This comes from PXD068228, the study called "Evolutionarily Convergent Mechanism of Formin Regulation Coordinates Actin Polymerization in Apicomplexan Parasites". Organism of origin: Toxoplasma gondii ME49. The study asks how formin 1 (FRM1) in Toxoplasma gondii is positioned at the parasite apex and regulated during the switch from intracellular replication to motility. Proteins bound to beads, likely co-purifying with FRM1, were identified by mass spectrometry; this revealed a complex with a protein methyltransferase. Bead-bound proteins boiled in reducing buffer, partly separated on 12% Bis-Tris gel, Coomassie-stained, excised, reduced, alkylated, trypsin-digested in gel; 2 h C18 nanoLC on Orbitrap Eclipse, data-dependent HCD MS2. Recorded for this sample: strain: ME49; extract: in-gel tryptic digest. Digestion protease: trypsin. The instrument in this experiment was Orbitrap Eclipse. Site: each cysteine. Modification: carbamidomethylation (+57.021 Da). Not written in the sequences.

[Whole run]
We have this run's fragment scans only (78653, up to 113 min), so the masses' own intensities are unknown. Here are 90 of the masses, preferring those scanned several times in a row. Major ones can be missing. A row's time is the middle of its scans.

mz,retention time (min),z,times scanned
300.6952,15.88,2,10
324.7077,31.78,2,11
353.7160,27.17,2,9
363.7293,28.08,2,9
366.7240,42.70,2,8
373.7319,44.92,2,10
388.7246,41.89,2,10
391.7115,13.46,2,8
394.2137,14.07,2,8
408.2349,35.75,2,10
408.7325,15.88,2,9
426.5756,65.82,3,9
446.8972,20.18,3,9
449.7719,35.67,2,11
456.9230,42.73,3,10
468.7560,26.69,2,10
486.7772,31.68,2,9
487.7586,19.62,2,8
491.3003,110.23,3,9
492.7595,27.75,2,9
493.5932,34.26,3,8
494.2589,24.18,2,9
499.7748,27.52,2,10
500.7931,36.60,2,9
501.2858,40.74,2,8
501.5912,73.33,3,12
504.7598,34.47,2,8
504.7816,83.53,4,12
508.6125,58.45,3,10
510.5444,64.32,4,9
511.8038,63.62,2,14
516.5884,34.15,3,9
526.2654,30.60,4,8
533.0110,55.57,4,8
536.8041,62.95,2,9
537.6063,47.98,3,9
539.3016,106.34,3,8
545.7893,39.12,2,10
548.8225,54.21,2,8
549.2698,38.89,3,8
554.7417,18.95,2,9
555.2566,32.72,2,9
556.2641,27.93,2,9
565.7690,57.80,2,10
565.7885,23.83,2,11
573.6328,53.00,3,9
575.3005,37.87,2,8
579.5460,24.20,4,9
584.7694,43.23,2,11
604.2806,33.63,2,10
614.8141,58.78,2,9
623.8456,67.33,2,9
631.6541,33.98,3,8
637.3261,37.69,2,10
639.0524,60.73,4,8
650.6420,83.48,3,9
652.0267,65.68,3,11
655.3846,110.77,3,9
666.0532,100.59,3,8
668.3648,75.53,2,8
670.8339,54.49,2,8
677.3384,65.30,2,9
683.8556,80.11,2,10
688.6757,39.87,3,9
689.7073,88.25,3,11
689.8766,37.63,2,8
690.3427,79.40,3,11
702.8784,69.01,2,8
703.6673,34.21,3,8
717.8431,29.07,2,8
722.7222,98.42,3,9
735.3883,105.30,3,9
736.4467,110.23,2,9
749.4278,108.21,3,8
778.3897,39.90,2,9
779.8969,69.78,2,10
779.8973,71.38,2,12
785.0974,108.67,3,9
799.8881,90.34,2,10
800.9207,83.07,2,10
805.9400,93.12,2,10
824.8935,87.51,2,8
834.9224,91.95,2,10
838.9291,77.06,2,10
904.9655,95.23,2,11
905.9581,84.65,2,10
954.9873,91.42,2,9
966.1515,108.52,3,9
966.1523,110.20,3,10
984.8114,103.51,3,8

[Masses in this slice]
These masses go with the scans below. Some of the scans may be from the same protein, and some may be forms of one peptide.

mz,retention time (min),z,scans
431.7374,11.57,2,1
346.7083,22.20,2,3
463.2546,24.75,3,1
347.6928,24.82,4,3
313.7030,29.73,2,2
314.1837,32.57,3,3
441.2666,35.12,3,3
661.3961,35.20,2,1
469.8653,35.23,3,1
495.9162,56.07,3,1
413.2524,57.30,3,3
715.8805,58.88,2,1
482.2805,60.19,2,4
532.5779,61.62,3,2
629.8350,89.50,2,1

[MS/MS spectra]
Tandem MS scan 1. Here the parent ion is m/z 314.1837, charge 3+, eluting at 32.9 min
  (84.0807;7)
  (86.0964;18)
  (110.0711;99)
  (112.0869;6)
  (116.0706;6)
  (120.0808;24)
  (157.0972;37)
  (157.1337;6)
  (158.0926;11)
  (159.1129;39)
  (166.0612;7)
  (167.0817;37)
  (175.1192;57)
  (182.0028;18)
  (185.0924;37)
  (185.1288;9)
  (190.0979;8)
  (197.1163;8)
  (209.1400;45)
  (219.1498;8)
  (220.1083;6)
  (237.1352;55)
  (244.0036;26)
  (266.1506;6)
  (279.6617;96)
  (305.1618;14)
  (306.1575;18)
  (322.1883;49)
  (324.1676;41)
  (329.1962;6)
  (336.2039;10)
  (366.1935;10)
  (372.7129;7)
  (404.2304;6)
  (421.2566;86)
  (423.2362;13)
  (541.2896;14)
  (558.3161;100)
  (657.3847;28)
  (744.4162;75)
Likeliest peptide: VPSVHVFR
Match confidence: very high
Not ruled out: none in contention
Protein: Inner membrane complex protein IMC2A (TGRH88_047510, A0A7J6K072)
Ions assigned:
  (84.0807;7) n/a
  (86.0964;18) n/a
  (110.0711;99) imm(H)
  (112.0869;6) imm(R-NH3)
  (116.0706;6) n/a
  (120.0808;24) imm(F)
  (157.0972;37) internal PS-CO
  (157.1337;6) n/a
  (158.0926;11) y1-NH3
  (159.1129;39) n/a
  (166.0612;7) n/a
  (167.0817;37) internal PS-H2O
  (175.1192;57) y1
  (182.0028;18) n/a
  (185.0924;37) internal PS
  (185.1288;9) n/a
  (190.0979;8) n/a
  (197.1163;8) n/a
  (209.1400;45) internal VH-CO
  (219.1498;8) n/a
  (220.1083;6) n/a
  (237.1352;55) internal VH
  (244.0036;26) n/a
  (266.1506;6) b3-H2O
  (279.6617;96) y4(2+)
  (305.1618;14) y2-NH3
  (306.1575;18) internal SVH-H2O
  (322.1883;49) y2
  (324.1676;41) internal SVH
  (329.1962;6) y5(2+)
  (336.2039;10) internal VHV
  (366.1935;10) n/a
  (372.7129;7) y6(2+)
  (404.2304;6) y3-NH3
  (421.2566;86) y3
  (423.2362;13) internal SVHV
  (541.2896;14) y4-NH3
  (558.3161;100) y4
  (657.3847;28) y5
  (744.4162;75) y6

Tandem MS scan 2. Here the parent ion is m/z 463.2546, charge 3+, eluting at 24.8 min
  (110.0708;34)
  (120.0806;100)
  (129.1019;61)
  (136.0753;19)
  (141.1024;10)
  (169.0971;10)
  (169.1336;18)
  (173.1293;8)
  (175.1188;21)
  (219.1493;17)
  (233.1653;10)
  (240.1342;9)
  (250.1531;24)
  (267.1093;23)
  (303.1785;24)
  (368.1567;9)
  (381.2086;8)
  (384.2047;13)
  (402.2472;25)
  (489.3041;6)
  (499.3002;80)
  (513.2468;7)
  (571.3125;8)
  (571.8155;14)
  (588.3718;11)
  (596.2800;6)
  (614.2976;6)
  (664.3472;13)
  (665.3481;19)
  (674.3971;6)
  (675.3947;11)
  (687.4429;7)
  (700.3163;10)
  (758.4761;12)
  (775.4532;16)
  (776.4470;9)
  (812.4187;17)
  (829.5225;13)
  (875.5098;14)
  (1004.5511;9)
Likeliest peptide: FVHETFKPVGAR
Match confidence: very high
Not ruled out: none in contention
Protein: Inner membrane complex protein IMC2A (TGRH88_047510, A0A7J6K072)
Ions assigned:
  (110.0708;34) imm(H)
  (120.0806;100) imm(F)
  (129.1019;61) n/a
  (136.0753;19) n/a
  (141.1024;10) n/a
  (169.0971;10) n/a
  (169.1336;18) n/a
  (173.1293;8) n/a
  (175.1188;21) y1
  (219.1493;17) a2
  (233.1653;10) n/a
  (240.1342;9) n/a
  (250.1531;24) y5(2+)
  (267.1093;23) internal HE
  (303.1785;24) y3
  (368.1567;9) internal HET
  (381.2086;8) y10(3+)
  (384.2047;13) b3
  (402.2472;25) y4
  (489.3041;6) n/a
  (499.3002;80) y5
  (513.2468;7) b4
  (571.3125;8) y10(2+)
  (571.8155;14) n/a
  (588.3718;11) n/a
  (596.2800;6) b5-H2O
  (614.2976;6) b5
  (664.3472;13) n/a
  (665.3481;19) n/a
  (674.3971;6) n/a
  (675.3947;11) n/a
  (687.4429;7) n/a
  (700.3163;10) n/a
  (758.4761;12) n/a
  (775.4532;16) n/a
  (776.4470;9) n/a
  (812.4187;17) n/a
  (829.5225;13) n/a
  (875.5098;14) y8
  (1004.5511;9) y9

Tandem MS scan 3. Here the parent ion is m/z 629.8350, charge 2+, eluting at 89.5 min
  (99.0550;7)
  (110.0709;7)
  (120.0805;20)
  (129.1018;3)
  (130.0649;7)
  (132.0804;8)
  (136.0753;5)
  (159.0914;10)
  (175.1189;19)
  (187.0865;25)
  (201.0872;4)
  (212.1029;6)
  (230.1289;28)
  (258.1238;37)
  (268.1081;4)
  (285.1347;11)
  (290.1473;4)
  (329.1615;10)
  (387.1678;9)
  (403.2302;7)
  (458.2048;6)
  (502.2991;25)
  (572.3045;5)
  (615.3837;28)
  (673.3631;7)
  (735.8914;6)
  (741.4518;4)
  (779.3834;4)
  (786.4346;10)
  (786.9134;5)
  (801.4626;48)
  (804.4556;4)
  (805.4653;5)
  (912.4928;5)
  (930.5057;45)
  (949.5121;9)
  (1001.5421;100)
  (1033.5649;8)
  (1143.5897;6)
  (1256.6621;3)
Likeliest peptide: AWAEWIVIDR
Match confidence: very high
Not ruled out: none in contention
Protein: Palmitoyltransferase (TGME49_249380, S8ES43)
Ions assigned:
  (99.0550;7) n/a
  (110.0709;7) n/a
  (120.0805;20) n/a
  (129.1018;3) n/a
  (130.0649;7) n/a
  (132.0804;8) n/a
  (136.0753;5) n/a
  (159.0914;10) imm(W)
  (175.1189;19) y1
  (187.0865;25) n/a
  (201.0872;4) internal AE
  (212.1029;6) n/a
  (230.1289;28) a2
  (258.1238;37) b2
  (268.1081;4) n/a
  (285.1347;11) n/a
  (290.1473;4) y2
  (329.1615;10) b3
  (387.1678;9) internal WAE
  (403.2302;7) y3
  (458.2048;6) b4
  (502.2991;25) y4
  (572.3045;5) n/a
  (615.3837;28) y5
  (673.3631;7) n/a
  (735.8914;6) n/a
  (741.4518;4) n/a
  (779.3834;4) n/a
  (786.4346;10) n/a
  (786.9134;5) n/a
  (801.4626;48) y6
  (804.4556;4) n/a
  (805.4653;5) n/a
  (912.4928;5) y7-H2O
  (930.5057;45) y7
  (949.5121;9) n/a
  (1001.5421;100) y8
  (1033.5649;8) n/a
  (1143.5897;6) n/a
  (1256.6621;3) n/a

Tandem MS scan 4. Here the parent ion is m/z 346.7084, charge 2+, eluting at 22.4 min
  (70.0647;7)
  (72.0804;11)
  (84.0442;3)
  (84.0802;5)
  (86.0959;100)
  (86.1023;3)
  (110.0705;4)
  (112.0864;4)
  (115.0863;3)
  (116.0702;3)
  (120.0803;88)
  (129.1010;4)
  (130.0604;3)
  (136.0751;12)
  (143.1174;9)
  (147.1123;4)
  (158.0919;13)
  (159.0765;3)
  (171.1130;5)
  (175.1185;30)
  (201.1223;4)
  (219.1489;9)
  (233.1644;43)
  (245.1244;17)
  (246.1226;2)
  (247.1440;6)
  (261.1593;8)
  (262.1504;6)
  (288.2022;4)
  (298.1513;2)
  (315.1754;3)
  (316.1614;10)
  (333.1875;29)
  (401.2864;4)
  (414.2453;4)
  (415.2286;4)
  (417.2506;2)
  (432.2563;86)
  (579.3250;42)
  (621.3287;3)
Likeliest peptide: no peptide assigned

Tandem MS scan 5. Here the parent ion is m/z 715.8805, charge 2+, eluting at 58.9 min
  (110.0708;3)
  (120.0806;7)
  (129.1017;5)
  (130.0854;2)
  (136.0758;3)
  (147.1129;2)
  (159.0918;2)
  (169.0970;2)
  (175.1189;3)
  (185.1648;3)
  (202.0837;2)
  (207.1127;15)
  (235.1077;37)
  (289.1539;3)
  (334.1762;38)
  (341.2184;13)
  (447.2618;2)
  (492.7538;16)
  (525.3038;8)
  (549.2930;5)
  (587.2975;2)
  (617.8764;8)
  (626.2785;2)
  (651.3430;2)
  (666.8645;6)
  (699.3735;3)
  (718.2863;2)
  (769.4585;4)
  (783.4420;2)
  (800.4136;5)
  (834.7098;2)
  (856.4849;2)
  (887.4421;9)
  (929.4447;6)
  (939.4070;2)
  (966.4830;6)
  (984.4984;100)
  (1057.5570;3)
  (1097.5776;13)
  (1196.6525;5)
Likeliest peptide: SFVLPSTSSPSPPK
Match confidence: very high
Not ruled out: none in contention
Protein: Palmitoyltransferase (TGME49_249380, S8ES43)
Ions assigned:
  (110.0708;3) n/a
  (120.0806;7) imm(F)
  (129.1017;5) y1-H2O
  (130.0854;2) y1-NH3
  (136.0758;3) n/a
  (147.1129;2) y1
  (159.0918;2) n/a
  (169.0970;2) n/a
  (175.1189;3) n/a
  (185.1648;3) n/a
  (202.0837;2) n/a
  (207.1127;15) a2
  (235.1077;37) b2
  (289.1539;3) n/a
  (334.1762;38) b3
  (341.2184;13) y3
  (447.2618;2) b4
  (492.7538;16) y10(2+)
  (525.3038;8) y5
  (549.2930;5) y11(2+)
  (587.2975;2) n/a
  (617.8764;8) n/a
  (626.2785;2) n/a
  (651.3430;2) n/a
  (666.8645;6) n/a
  (699.3735;3) y7
  (718.2863;2) n/a
  (769.4585;4) n/a
  (783.4420;2) n/a
  (800.4136;5) y8
  (834.7098;2) n/a
  (856.4849;2) n/a
  (887.4421;9) y9
  (929.4447;6) n/a
  (939.4070;2) n/a
  (966.4830;6) y10-H2O
  (984.4984;100) y10
  (1057.5570;3) n/a
  (1097.5776;13) y11
  (1196.6525;5) y12

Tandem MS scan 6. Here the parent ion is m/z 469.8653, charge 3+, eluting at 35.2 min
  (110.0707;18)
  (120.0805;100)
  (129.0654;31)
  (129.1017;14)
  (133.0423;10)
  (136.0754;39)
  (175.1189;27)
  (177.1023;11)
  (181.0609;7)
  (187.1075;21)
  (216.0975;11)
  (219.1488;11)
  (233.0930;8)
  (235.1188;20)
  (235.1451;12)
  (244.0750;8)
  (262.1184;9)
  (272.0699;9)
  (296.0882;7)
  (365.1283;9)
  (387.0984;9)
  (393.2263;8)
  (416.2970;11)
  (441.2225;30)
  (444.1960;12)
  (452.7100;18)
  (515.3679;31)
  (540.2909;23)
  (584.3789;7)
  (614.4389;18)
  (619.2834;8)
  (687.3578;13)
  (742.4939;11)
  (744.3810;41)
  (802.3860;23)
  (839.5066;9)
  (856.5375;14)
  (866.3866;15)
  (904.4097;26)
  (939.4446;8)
Likeliest peptide: ECDVCGFVHER
Match confidence: very high
Not ruled out: none in contention
Protein: Palmitoyltransferase (TGME49_249380, S8ES43)
Ions assigned:
  (110.0707;18) imm(H)
  (120.0805;100) imm(F)
  (129.0654;31) n/a
  (129.1017;14) n/a
  (133.0423;10) imm(C(cam))
  (136.0754;39) n/a
  (175.1189;27) y1
  (177.1023;11) n/a
  (181.0609;7) n/a
  (187.1075;21) n/a
  (216.0975;11) n/a
  (219.1488;11) n/a
  (233.0930;8) n/a
  (235.1188;20) n/a
  (235.1451;12) n/a
  (244.0750;8) n/a
  (262.1184;9) n/a
  (272.0699;9) b2-H2O
  (296.0882;7) n/a
  (365.1283;9) internal CGF
  (387.0984;9) b3-H2O
  (393.2263;8) n/a
  (416.2970;11) n/a
  (441.2225;30) y3
  (444.1960;12) y7-NH3(2+)
  (452.7100;18) y7(2+)
  (515.3679;31) n/a
  (540.2909;23) y4
  (584.3789;7) n/a
  (614.4389;18) n/a
  (619.2834;8) n/a
  (687.3578;13) y5
  (742.4939;11) n/a
  (744.3810;41) y6
  (802.3860;23) n/a
  (839.5066;9) n/a
  (856.5375;14) n/a
  (866.3866;15) n/a
  (904.4097;26) y7
  (939.4446;8) n/a

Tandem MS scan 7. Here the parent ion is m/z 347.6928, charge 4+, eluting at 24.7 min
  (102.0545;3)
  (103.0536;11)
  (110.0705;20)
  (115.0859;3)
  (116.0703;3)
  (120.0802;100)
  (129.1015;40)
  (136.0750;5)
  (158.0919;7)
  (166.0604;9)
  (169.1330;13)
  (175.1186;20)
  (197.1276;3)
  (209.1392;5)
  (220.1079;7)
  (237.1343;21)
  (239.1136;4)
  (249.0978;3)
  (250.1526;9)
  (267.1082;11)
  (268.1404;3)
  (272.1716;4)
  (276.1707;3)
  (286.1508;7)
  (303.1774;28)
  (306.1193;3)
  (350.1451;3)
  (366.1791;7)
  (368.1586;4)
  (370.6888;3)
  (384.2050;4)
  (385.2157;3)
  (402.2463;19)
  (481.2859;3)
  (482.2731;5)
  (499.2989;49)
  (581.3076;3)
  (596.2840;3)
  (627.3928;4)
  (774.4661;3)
Same neutral mass as scan 2, in a different charge state and at about the same time. Shared peaks include scan 2's b3, y1, y3, y4, y5 and y5(2+).
Likeliest peptide: FVHETFKPVGAR
Match confidence: very high
Not ruled out: none in contention
Protein: Inner membrane complex protein IMC2A (TGRH88_047510, A0A7J6K072)
Ions assigned:
  (102.0545;3) imm(E)
  (103.0536;11) n/a
  (110.0705;20) imm(H)
  (115.0859;3) n/a
  (116.0703;3) n/a
  (120.0802;100) imm(F)
  (129.1015;40) n/a
  (136.0750;5) n/a
  (158.0919;7) y1-NH3
  (166.0604;9) n/a
  (169.1330;13) internal PV-CO
  (175.1186;20) y1
  (197.1276;3) internal PV
  (209.1392;5) internal VH-CO
  (220.1079;7) n/a
  (237.1343;21) internal VH
  (239.1136;4) internal HE-CO
  (249.0978;3) internal HE-H2O
  (250.1526;9) y5(2+)
  (267.1082;11) internal HE
  (268.1404;3) n/a
  (272.1716;4) n/a
  (276.1707;3) internal FK
  (286.1508;7) y3-NH3
  (303.1774;28) y3
  (306.1193;3) n/a
  (350.1451;3) internal HET-H2O
  (366.1791;7) internal VHE
  (368.1586;4) internal HET
  (370.6888;3) n/a
  (384.2050;4) b3
  (385.2157;3) y4-NH3
  (402.2463;19) y4
  (481.2859;3) n/a
  (482.2731;5) y5-NH3
  (499.2989;49) y5
  (581.3076;3) n/a
  (596.2840;3) b5-H2O
  (627.3928;4) y6
  (774.4661;3) y7

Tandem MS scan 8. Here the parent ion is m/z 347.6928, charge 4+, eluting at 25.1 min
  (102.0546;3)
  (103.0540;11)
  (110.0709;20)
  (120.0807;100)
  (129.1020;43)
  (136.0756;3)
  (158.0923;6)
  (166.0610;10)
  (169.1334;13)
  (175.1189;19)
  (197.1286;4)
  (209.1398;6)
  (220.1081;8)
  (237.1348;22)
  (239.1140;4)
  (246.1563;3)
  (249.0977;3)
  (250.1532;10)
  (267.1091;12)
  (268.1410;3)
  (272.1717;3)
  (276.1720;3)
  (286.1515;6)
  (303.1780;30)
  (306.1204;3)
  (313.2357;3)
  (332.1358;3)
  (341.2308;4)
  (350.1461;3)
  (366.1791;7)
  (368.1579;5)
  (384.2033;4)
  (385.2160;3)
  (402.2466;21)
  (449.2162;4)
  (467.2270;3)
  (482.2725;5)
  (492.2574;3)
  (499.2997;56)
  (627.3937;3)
The same precursor as scan 7 and at about the same time. Recurring here: that scan's b3, y1, y3, y4, y5, y5(2+) and y6.
Likeliest peptide: FVHETFKPVGAR
Match confidence: very high
Not ruled out: none in contention
Protein: Inner membrane complex protein IMC2A (TGRH88_047510, A0A7J6K072)
Ions assigned:
  (102.0546;3) imm(E)
  (103.0540;11) n/a
  (110.0709;20) imm(H)
  (120.0807;100) imm(F)
  (129.1020;43) n/a
  (136.0756;3) n/a
  (158.0923;6) y1-NH3
  (166.0610;10) n/a
  (169.1334;13) internal PV-CO
  (175.1189;19) y1
  (197.1286;4) internal PV
  (209.1398;6) internal VH-CO
  (220.1081;8) n/a
  (237.1348;22) internal VH
  (239.1140;4) internal HE-CO
  (246.1563;3) y2
  (249.0977;3) internal HE-H2O
  (250.1532;10) y5(2+)
  (267.1091;12) internal HE
  (268.1410;3) n/a
  (272.1717;3) n/a
  (276.1720;3) internal FK
  (286.1515;6) y3-NH3
  (303.1780;30) y3
  (306.1204;3) n/a
  (313.2357;3) n/a
  (332.1358;3) n/a
  (341.2308;4) n/a
  (350.1461;3) internal HET-H2O
  (366.1791;7) internal VHE
  (368.1579;5) internal HET
  (384.2033;4) b3
  (385.2160;3) y4-NH3
  (402.2466;21) y4
  (449.2162;4) n/a
  (467.2270;3) internal VHET
  (482.2725;5) y5-NH3
  (492.2574;3) n/a
  (499.2997;56) y5
  (627.3937;3) y6

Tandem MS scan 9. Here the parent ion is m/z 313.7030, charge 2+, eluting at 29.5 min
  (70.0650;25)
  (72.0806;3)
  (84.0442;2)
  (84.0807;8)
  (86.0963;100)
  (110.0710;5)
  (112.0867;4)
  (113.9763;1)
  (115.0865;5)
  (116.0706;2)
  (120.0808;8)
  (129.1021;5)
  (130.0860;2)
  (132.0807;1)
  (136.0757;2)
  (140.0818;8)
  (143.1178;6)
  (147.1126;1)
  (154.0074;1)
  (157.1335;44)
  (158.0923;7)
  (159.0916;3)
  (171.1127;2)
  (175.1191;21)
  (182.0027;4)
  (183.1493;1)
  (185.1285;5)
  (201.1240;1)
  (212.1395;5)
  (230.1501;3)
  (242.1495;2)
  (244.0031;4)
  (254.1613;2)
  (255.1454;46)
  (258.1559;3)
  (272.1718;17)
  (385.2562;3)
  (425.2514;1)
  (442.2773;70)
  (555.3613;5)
Likeliest peptide: no confident match

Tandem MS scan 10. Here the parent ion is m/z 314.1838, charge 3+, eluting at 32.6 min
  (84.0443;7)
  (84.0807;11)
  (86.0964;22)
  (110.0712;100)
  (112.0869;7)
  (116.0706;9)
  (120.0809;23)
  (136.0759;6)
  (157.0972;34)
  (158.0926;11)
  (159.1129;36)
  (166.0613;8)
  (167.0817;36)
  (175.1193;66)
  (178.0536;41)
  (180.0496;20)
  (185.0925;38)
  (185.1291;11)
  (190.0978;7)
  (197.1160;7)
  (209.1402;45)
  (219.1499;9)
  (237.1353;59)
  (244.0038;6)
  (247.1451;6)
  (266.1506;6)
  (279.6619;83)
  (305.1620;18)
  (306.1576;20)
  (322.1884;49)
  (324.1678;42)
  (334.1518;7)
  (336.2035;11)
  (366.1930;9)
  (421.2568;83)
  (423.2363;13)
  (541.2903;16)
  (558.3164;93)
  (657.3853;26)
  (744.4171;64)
Same precursor as scan 1 and at about the same time. The peaks in common include that scan's y1, y2, y3, y4, y4(2+), y5 and y6.
Likeliest peptide: VPSVHVFR
Match confidence: very high
Not ruled out: none in contention
Protein: Inner membrane complex protein IMC2A (TGRH88_047510, A0A7J6K072)
Ions assigned:
  (84.0443;7) n/a
  (84.0807;11) n/a
  (86.0964;22) n/a
  (110.0712;100) imm(H)
  (112.0869;7) imm(R-NH3)
  (116.0706;9) n/a
  (120.0809;23) imm(F)
  (136.0759;6) n/a
  (157.0972;34) internal PS-CO
  (158.0926;11) y1-NH3
  (159.1129;36) n/a
  (166.0613;8) n/a
  (167.0817;36) internal PS-H2O
  (175.1193;66) y1
  (178.0536;41) n/a
  (180.0496;20) n/a
  (185.0925;38) internal PS
  (185.1291;11) n/a
  (190.0978;7) n/a
  (197.1160;7) n/a
  (209.1402;45) internal VH-CO
  (219.1499;9) internal VF-CO
  (237.1353;59) internal VH
  (244.0038;6) n/a
  (247.1451;6) internal VF
  (266.1506;6) b3-H2O
  (279.6619;83) y4(2+)
  (305.1620;18) y2-NH3
  (306.1576;20) internal SVH-H2O
  (322.1884;49) y2
  (324.1678;42) internal SVH
  (334.1518;7) n/a
  (336.2035;11) internal VHV
  (366.1930;9) n/a
  (421.2568;83) y3
  (423.2363;13) internal SVHV
  (541.2903;16) y4-NH3
  (558.3164;93) y4
  (657.3853;26) y5
  (744.4171;64) y6

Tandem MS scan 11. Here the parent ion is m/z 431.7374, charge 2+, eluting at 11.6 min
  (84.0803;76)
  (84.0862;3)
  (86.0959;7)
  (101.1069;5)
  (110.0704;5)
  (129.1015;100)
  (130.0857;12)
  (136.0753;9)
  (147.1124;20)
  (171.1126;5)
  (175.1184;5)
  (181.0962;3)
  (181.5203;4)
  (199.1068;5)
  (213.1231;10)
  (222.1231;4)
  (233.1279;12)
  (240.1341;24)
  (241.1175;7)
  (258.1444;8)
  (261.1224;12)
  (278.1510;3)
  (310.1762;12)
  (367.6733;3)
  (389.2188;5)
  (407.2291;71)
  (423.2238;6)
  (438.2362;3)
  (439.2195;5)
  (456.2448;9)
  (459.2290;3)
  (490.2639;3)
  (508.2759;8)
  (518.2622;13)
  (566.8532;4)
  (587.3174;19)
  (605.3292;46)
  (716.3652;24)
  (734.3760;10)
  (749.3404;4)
Likeliest peptide: KEPTPYK
Match confidence: very high
Not ruled out: none in contention
Protein: Inner membrane complex protein IMC2A (TGRH88_047510, A0A7J6K072)
Ions assigned:
  (84.0803;76) imm(K-NH3)
  (84.0862;3) n/a
  (86.0959;7) n/a
  (101.1069;5) a1
  (110.0704;5) n/a
  (129.1015;100) y1-H2O
  (130.0857;12) y1-NH3
  (136.0753;9) imm(Y)
  (147.1124;20) y1
  (171.1126;5) internal PT-CO
  (175.1184;5) n/a
  (181.0962;3) internal PT-H2O
  (181.5203;4) n/a
  (199.1068;5) internal PT
  (213.1231;10) n/a
  (222.1231;4) n/a
  (233.1279;12) internal PY-CO
  (240.1341;24) b2-H2O
  (241.1175;7) b2-NH3
  (258.1444;8) b2
  (261.1224;12) internal PY
  (278.1510;3) n/a
  (310.1762;12) y2
  (367.6733;3) n/a
  (389.2188;5) y3-H2O
  (407.2291;71) y3
  (423.2238;6) prec-NH3(2+)
  (438.2362;3) b4-H2O
  (439.2195;5) b4-NH3
  (456.2448;9) b4
  (459.2290;3) n/a
  (490.2639;3) y4-H2O
  (508.2759;8) y4
  (518.2622;13) n/a
  (566.8532;4) n/a
  (587.3174;19) y5-H2O
  (605.3292;46) y5
  (716.3652;24) b6
  (734.3760;10) y6
  (749.3404;4) n/a

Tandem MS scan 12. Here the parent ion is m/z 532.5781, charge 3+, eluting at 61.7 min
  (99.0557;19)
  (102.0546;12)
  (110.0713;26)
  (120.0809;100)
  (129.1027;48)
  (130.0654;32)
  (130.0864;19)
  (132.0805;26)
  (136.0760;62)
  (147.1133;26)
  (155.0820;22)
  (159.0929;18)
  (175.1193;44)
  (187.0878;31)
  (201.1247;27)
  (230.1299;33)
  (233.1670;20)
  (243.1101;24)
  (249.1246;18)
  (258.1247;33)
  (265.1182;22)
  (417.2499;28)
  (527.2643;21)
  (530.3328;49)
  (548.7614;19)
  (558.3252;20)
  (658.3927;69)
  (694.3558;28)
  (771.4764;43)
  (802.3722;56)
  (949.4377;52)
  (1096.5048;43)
Likeliest peptide: AWNQFFGSMHNTR
Match confidence: very high
Not ruled out: none in contention
Protein: Inner membrane complex protein IMC2A (TGRH88_047510, A0A7J6K072)
Ions assigned:
  (99.0557;19) n/a
  (102.0546;12) n/a
  (110.0713;26) imm(H)
  (120.0809;100) imm(F)
  (129.1027;48) n/a
  (130.0654;32) n/a
  (130.0864;19) n/a
  (132.0805;26) n/a
  (136.0760;62) n/a
  (147.1133;26) n/a
  (155.0820;22) n/a
  (159.0929;18) imm(W)
  (175.1193;44) y1
  (187.0878;31) n/a
  (201.1247;27) n/a
  (230.1299;33) a2
  (233.1670;20) n/a
  (243.1101;24) internal NQ
  (249.1246;18) n/a
  (258.1247;33) b2
  (265.1182;22) n/a
  (417.2499;28) n/a
  (527.2643;21) y4
  (530.3328;49) n/a
  (548.7614;19) y9(2+)
  (558.3252;20) n/a
  (658.3927;69) n/a
  (694.3558;28) n/a
  (771.4764;43) n/a
  (802.3722;56) y7
  (949.4377;52) y8
  (1096.5048;43) y9

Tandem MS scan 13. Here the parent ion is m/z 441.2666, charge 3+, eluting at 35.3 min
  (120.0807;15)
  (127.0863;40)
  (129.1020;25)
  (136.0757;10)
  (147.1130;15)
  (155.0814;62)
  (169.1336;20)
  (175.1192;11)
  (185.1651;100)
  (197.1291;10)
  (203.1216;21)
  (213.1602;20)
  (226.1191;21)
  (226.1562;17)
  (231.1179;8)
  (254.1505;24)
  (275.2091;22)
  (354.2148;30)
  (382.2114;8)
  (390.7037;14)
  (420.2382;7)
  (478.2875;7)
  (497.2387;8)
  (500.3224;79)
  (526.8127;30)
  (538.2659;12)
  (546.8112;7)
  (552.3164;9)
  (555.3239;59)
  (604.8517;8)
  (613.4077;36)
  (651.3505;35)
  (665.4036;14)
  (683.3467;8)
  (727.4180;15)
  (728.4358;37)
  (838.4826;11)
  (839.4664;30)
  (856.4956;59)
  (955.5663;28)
Likeliest peptide: LVGPVQDLPQKK
Match confidence: very high
Not ruled out: none in contention
Protein: Inner membrane complex protein IMC2A (TGRH88_047510, A0A7J6K072)
Ions assigned:
  (120.0807;15) n/a
  (127.0863;40) internal GP-CO
  (129.1020;25) y1-H2O
  (136.0757;10) n/a
  (147.1130;15) y1
  (155.0814;62) internal GP
  (169.1336;20) internal PV-CO
  (175.1192;11) n/a
  (185.1651;100) a2
  (197.1291;10) internal PV
  (203.1216;21) n/a
  (213.1602;20) b2
  (226.1191;21) internal PQ
  (226.1562;17) n/a
  (231.1179;8) n/a
  (254.1505;24) internal VGP
  (275.2091;22) y2
  (354.2148;30) internal PQK
  (382.2114;8) internal GPVQ
  (390.7037;14) n/a
  (420.2382;7) y7-NH3(2+)
  (478.2875;7) y8(2+)
  (497.2387;8) n/a
  (500.3224;79) y4
  (526.8127;30) y9(2+)
  (538.2659;12) n/a
  (546.8112;7) y10-NH3(2+)
  (552.3164;9) n/a
  (555.3239;59) y10(2+)
  (604.8517;8) y11(2+)
  (613.4077;36) y5
  (651.3505;35) n/a
  (665.4036;14) n/a
  (683.3467;8) n/a
  (727.4180;15) n/a
  (728.4358;37) y6
  (838.4826;11) y7-H2O
  (839.4664;30) y7-NH3
  (856.4956;59) y7
  (955.5663;28) y8

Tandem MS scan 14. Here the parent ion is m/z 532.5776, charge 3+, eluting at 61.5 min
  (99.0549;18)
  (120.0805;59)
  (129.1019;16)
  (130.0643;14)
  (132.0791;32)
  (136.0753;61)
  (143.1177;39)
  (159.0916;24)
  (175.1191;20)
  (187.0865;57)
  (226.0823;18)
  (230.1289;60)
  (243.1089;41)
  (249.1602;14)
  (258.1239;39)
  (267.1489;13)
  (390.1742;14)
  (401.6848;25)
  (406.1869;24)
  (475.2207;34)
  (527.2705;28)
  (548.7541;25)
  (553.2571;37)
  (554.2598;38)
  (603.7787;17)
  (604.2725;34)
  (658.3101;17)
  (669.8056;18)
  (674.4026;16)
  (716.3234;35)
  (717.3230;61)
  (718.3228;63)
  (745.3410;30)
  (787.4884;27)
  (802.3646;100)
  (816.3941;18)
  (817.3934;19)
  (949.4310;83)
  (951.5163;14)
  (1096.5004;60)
Same precursor as scan 12 and at about the same time. Recurring here: that scan's b2, y1, y4, y7, y8, y9 and y9(2+).
Likeliest peptide: AWNQFFGSMHNTR
Match confidence: very high
Not ruled out: none in contention
Protein: Inner membrane complex protein IMC2A (TGRH88_047510, A0A7J6K072)
Ions assigned:
  (99.0549;18) n/a
  (120.0805;59) imm(F)
  (129.1019;16) n/a
  (130.0643;14) n/a
  (132.0791;32) n/a
  (136.0753;61) n/a
  (143.1177;39) n/a
  (159.0916;24) imm(W)
  (175.1191;20) y1
  (187.0865;57) n/a
  (226.0823;18) n/a
  (230.1289;60) a2
  (243.1089;41) internal NQ
  (249.1602;14) n/a
  (258.1239;39) b2
  (267.1489;13) n/a
  (390.1742;14) n/a
  (401.6848;25) y7(2+)
  (406.1869;24) n/a
  (475.2207;34) y8(2+)
  (527.2705;28) y4
  (548.7541;25) y9(2+)
  (553.2571;37) n/a
  (554.2598;38) n/a
  (603.7787;17) y10-H2O(2+)
  (604.2725;34) y10-NH3(2+)
  (658.3101;17) y5
  (669.8056;18) y11(2+)
  (674.4026;16) n/a
  (716.3234;35) n/a
  (717.3230;61) n/a
  (718.3228;63) n/a
  (745.3410;30) y6
  (787.4884;27) n/a
  (802.3646;100) y7
  (816.3941;18) n/a
  (817.3934;19) n/a
  (949.4310;83) y8
  (951.5163;14) n/a
  (1096.5004;60) y9

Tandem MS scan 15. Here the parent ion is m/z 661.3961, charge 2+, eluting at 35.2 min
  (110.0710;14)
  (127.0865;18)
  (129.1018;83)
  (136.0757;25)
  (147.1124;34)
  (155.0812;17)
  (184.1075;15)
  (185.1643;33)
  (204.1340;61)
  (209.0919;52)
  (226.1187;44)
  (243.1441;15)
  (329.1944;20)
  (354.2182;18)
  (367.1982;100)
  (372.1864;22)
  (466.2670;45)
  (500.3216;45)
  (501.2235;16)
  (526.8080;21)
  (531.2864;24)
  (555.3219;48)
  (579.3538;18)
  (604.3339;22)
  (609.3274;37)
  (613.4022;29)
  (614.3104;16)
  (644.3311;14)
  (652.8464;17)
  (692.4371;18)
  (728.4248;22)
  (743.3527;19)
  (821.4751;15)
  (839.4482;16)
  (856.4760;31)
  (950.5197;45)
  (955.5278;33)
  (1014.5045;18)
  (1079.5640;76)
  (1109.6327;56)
The same neutral mass as scan 13, in a different charge state and at about the same time. Recurring here: scan 13's y1, y4, y5, y6, y7, y9(2+) and y10(2+).
Likeliest peptide: LVGPVQDLPQKK
Match confidence: very high
Not ruled out: none in contention
Protein: Inner membrane complex protein IMC2A (TGRH88_047510, A0A7J6K072)
Ions assigned:
  (110.0710;14) n/a
  (127.0865;18) n/a
  (129.1018;83) y1-H2O
  (136.0757;25) n/a
  (147.1124;34) y1
  (155.0812;17) n/a
  (184.1075;15) n/a
  (185.1643;33) a2
  (204.1340;61) n/a
  (209.0919;52) n/a
  (226.1187;44) n/a
  (243.1441;15) n/a
  (329.1944;20) n/a
  (354.2182;18) n/a
  (367.1982;100) n/a
  (372.1864;22) n/a
  (466.2670;45) n/a
  (500.3216;45) y4
  (501.2235;16) n/a
  (526.8080;21) y9(2+)
  (531.2864;24) n/a
  (555.3219;48) y10(2+)
  (579.3538;18) n/a
  (604.3339;22) n/a
  (609.3274;37) n/a
  (613.4022;29) y5
  (614.3104;16) n/a
  (644.3311;14) n/a
  (652.8464;17) n/a
  (692.4371;18) n/a
  (728.4248;22) y6
  (743.3527;19) n/a
  (821.4751;15) n/a
  (839.4482;16) y7-NH3
  (856.4760;31) y7
  (950.5197;45) n/a
  (955.5278;33) n/a
  (1014.5045;18) n/a
  (1079.5640;76) n/a
  (1109.6327;56) y10
Another precursor seems to contribute: NKEEELIVYGK, charge 2, m/z 661.35; its peaks: y2 204.13, b2 243.14, y3 367.20, b3 372.19, y4 466.27, y6 692.44, b6 743.35, y7 821.48, y8 950.52, y9 1079.56

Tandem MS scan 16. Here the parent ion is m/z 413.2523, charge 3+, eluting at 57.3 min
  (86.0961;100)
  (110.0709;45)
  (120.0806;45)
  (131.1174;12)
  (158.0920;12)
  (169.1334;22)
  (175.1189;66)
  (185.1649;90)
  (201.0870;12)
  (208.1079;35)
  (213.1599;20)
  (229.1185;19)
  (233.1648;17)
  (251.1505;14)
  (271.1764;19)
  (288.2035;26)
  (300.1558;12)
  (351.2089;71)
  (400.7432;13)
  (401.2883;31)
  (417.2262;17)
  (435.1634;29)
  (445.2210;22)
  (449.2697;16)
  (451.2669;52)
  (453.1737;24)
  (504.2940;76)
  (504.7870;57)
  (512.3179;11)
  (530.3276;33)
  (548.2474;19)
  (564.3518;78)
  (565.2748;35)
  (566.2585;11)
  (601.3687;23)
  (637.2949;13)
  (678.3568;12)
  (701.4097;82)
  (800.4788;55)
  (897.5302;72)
Likeliest peptide: VIQPVHLYLR
Match confidence: very high
Not ruled out: none in contention
Protein: Inner membrane complex protein IMC2A (TGRH88_047510, A0A7J6K072)
Ions assigned:
  (86.0961;100) imm(L/I)
  (110.0709;45) imm(H)
  (120.0806;45) n/a
  (131.1174;12) n/a
  (158.0920;12) y1-NH3
  (169.1334;22) n/a
  (175.1189;66) y1
  (185.1649;90) a2
  (201.0870;12) n/a
  (208.1079;35) n/a
  (213.1599;20) b2
  (229.1185;19) n/a
  (233.1648;17) n/a
  (251.1505;14) internal HL
  (271.1764;19) y2-NH3
  (288.2035;26) y2
  (300.1558;12) n/a
  (351.2089;71) y5(2+)
  (400.7432;13) y6(2+)
  (401.2883;31) n/a
  (417.2262;17) n/a
  (435.1634;29) n/a
  (445.2210;22) n/a
  (449.2697;16) y7(2+)
  (451.2669;52) y3
  (453.1737;24) n/a
  (504.2940;76) n/a
  (504.7870;57) y8-NH3(2+)
  (512.3179;11) n/a
  (530.3276;33) n/a
  (548.2474;19) n/a
  (564.3518;78) y4
  (565.2748;35) n/a
  (566.2585;11) n/a
  (601.3687;23) n/a
  (637.2949;13) n/a
  (678.3568;12) n/a
  (701.4097;82) y5
  (800.4788;55) y6
  (897.5302;72) y7
Another precursor seems to contribute: EAHDIAAELLR, charge 3, m/z 413.22; its peaks: b2 201.09, y3 401.29, b4 453.17, y4 530.33, b5 566.26, y5 601.37, b6 637.29

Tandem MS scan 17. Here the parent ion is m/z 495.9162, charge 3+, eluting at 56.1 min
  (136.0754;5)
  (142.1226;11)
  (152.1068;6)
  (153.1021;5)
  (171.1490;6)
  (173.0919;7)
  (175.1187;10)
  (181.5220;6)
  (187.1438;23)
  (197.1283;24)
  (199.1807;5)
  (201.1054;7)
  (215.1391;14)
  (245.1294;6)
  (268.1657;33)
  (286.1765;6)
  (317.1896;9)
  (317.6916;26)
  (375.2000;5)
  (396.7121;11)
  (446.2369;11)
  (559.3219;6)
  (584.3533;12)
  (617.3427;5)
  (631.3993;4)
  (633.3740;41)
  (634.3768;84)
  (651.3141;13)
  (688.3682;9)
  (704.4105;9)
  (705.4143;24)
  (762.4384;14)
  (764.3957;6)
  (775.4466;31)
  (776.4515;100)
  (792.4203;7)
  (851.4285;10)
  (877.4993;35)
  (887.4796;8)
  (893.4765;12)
Likeliest peptide: SPAEHLYELAAER
Match confidence: high
Not ruled out: none in contention
Protein: Palmitoyltransferase (TGME49_249380, S8ES43)
Ions assigned:
  (136.0754;5) imm(Y)
  (142.1226;11) n/a
  (152.1068;6) n/a
  (153.1021;5) n/a
  (171.1490;6) n/a
  (173.0919;7) n/a
  (175.1187;10) y1
  (181.5220;6) n/a
  (187.1438;23) n/a
  (197.1283;24) n/a
  (199.1807;5) n/a
  (201.1054;7) n/a
  (215.1391;14) n/a
  (245.1294;6) n/a
  (268.1657;33) n/a
  (286.1765;6) n/a
  (317.1896;9) n/a
  (317.6916;26) n/a
  (375.2000;5) y3
  (396.7121;11) n/a
  (446.2369;11) y4
  (559.3219;6) y5
  (584.3533;12) n/a
  (617.3427;5) n/a
  (631.3993;4) n/a
  (633.3740;41) n/a
  (634.3768;84) n/a
  (651.3141;13) n/a
  (688.3682;9) y6
  (704.4105;9) n/a
  (705.4143;24) n/a
  (762.4384;14) n/a
  (764.3957;6) n/a
  (775.4466;31) n/a
  (776.4515;100) n/a
  (792.4203;7) n/a
  (851.4285;10) y7
  (877.4993;35) n/a
  (887.4796;8) n/a
  (893.4765;12) n/a

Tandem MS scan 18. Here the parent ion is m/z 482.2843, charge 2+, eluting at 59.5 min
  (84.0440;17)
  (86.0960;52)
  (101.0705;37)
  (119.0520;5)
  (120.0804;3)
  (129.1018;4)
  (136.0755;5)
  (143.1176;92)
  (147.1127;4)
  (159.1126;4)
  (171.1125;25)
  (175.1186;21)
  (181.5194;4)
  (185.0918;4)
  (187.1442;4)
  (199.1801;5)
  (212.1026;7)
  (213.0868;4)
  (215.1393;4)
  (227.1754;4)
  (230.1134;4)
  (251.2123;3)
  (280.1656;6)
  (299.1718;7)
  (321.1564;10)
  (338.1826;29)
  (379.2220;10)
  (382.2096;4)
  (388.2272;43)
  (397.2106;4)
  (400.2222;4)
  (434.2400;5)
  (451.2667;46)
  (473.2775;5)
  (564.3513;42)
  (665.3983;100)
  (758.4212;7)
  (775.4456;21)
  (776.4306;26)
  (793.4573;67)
Likeliest peptide: GLQTLLYR
Match confidence: very high
Not ruled out: none in contention
Protein: Inner membrane complex protein IMC2A (TGRH88_047510, A0A7J6K072)
Ions assigned:
  (84.0440;17) imm(Q-NH3)
  (86.0960;52) imm(L/I)
  (101.0705;37) imm(Q)
  (119.0520;5) n/a
  (120.0804;3) n/a
  (129.1018;4) n/a
  (136.0755;5) imm(Y)
  (143.1176;92) a2
  (147.1127;4) n/a
  (159.1126;4) n/a
  (171.1125;25) b2
  (175.1186;21) y1
  (181.5194;4) n/a
  (185.0918;4) n/a
  (187.1442;4) internal TL-CO
  (199.1801;5) internal LL-CO
  (212.1026;7) internal QT-H2O
  (213.0868;4) n/a
  (215.1393;4) internal TL
  (227.1754;4) internal LL
  (230.1134;4) internal QT
  (251.2123;3) n/a
  (280.1656;6) n/a
  (299.1718;7) b3
  (321.1564;10) y2-NH3
  (338.1826;29) y2
  (379.2220;10) n/a
  (382.2096;4) b4-H2O
  (388.2272;43) y6-H2O(2+)
  (397.2106;4) n/a
  (400.2222;4) b4
  (434.2400;5) y3-NH3
  (451.2667;46) y3
  (473.2775;5) prec-H2O(2+)
  (564.3513;42) y4
  (665.3983;100) y5
  (758.4212;7) n/a
  (775.4456;21) y6-H2O
  (776.4306;26) y6-NH3
  (793.4573;67) y6

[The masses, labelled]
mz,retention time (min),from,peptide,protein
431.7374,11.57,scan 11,KEPTPYK,Inner membrane complex protein IMC2A (A0A7J6K072)
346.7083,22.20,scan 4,not assigned,-
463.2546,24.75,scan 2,FVHETFKPVGAR,Inner membrane complex protein IMC2A (A0A7J6K072)
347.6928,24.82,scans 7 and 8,FVHETFKPVGAR,Inner membrane complex protein IMC2A (A0A7J6K072)
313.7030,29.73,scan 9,not assigned,-
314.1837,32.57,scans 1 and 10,VPSVHVFR,Inner membrane complex protein IMC2A (A0A7J6K072)
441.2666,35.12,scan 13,LVGPVQDLPQKK,Inner membrane complex protein IMC2A (A0A7J6K072)
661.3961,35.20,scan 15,LVGPVQDLPQKK,Inner membrane complex protein IMC2A (A0A7J6K072)
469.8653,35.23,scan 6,ECDVCGFVHER,Palmitoyltransferase (S8ES43)
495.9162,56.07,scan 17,SPAEHLYELAAER,Palmitoyltransferase (S8ES43)
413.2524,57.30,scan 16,VIQPVHLYLR,Inner membrane complex protein IMC2A (A0A7J6K072)
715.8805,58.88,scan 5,SFVLPSTSSPSPPK,Palmitoyltransferase (S8ES43)
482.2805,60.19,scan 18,GLQTLLYR,Inner membrane complex protein IMC2A (A0A7J6K072)
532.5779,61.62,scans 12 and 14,AWNQFFGSMHNTR,Inner membrane complex protein IMC2A (A0A7J6K072)
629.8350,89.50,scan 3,AWAEWIVIDR,Palmitoyltransferase (S8ES43)

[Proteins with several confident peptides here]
- Scans 1, 2, 7, 8, 10, 11, 12, 13, 14, 15, 16 and 18: 7 peptides of Inner membrane complex protein IMC2A (TGRH88_047510, A0A7J6K072). These scans cover residues 1302-1313, 1358-1364, 1418-1427, 1431-1459 and 1473-1484 of its 1596 residues.
- Scans 3, 5, 6 and 17: 4 peptides of Palmitoyltransferase (TGME49_249380, S8ES43). These scans cover residues 29-42, 84-96, 207-217 and 358-367 of its 466 residues.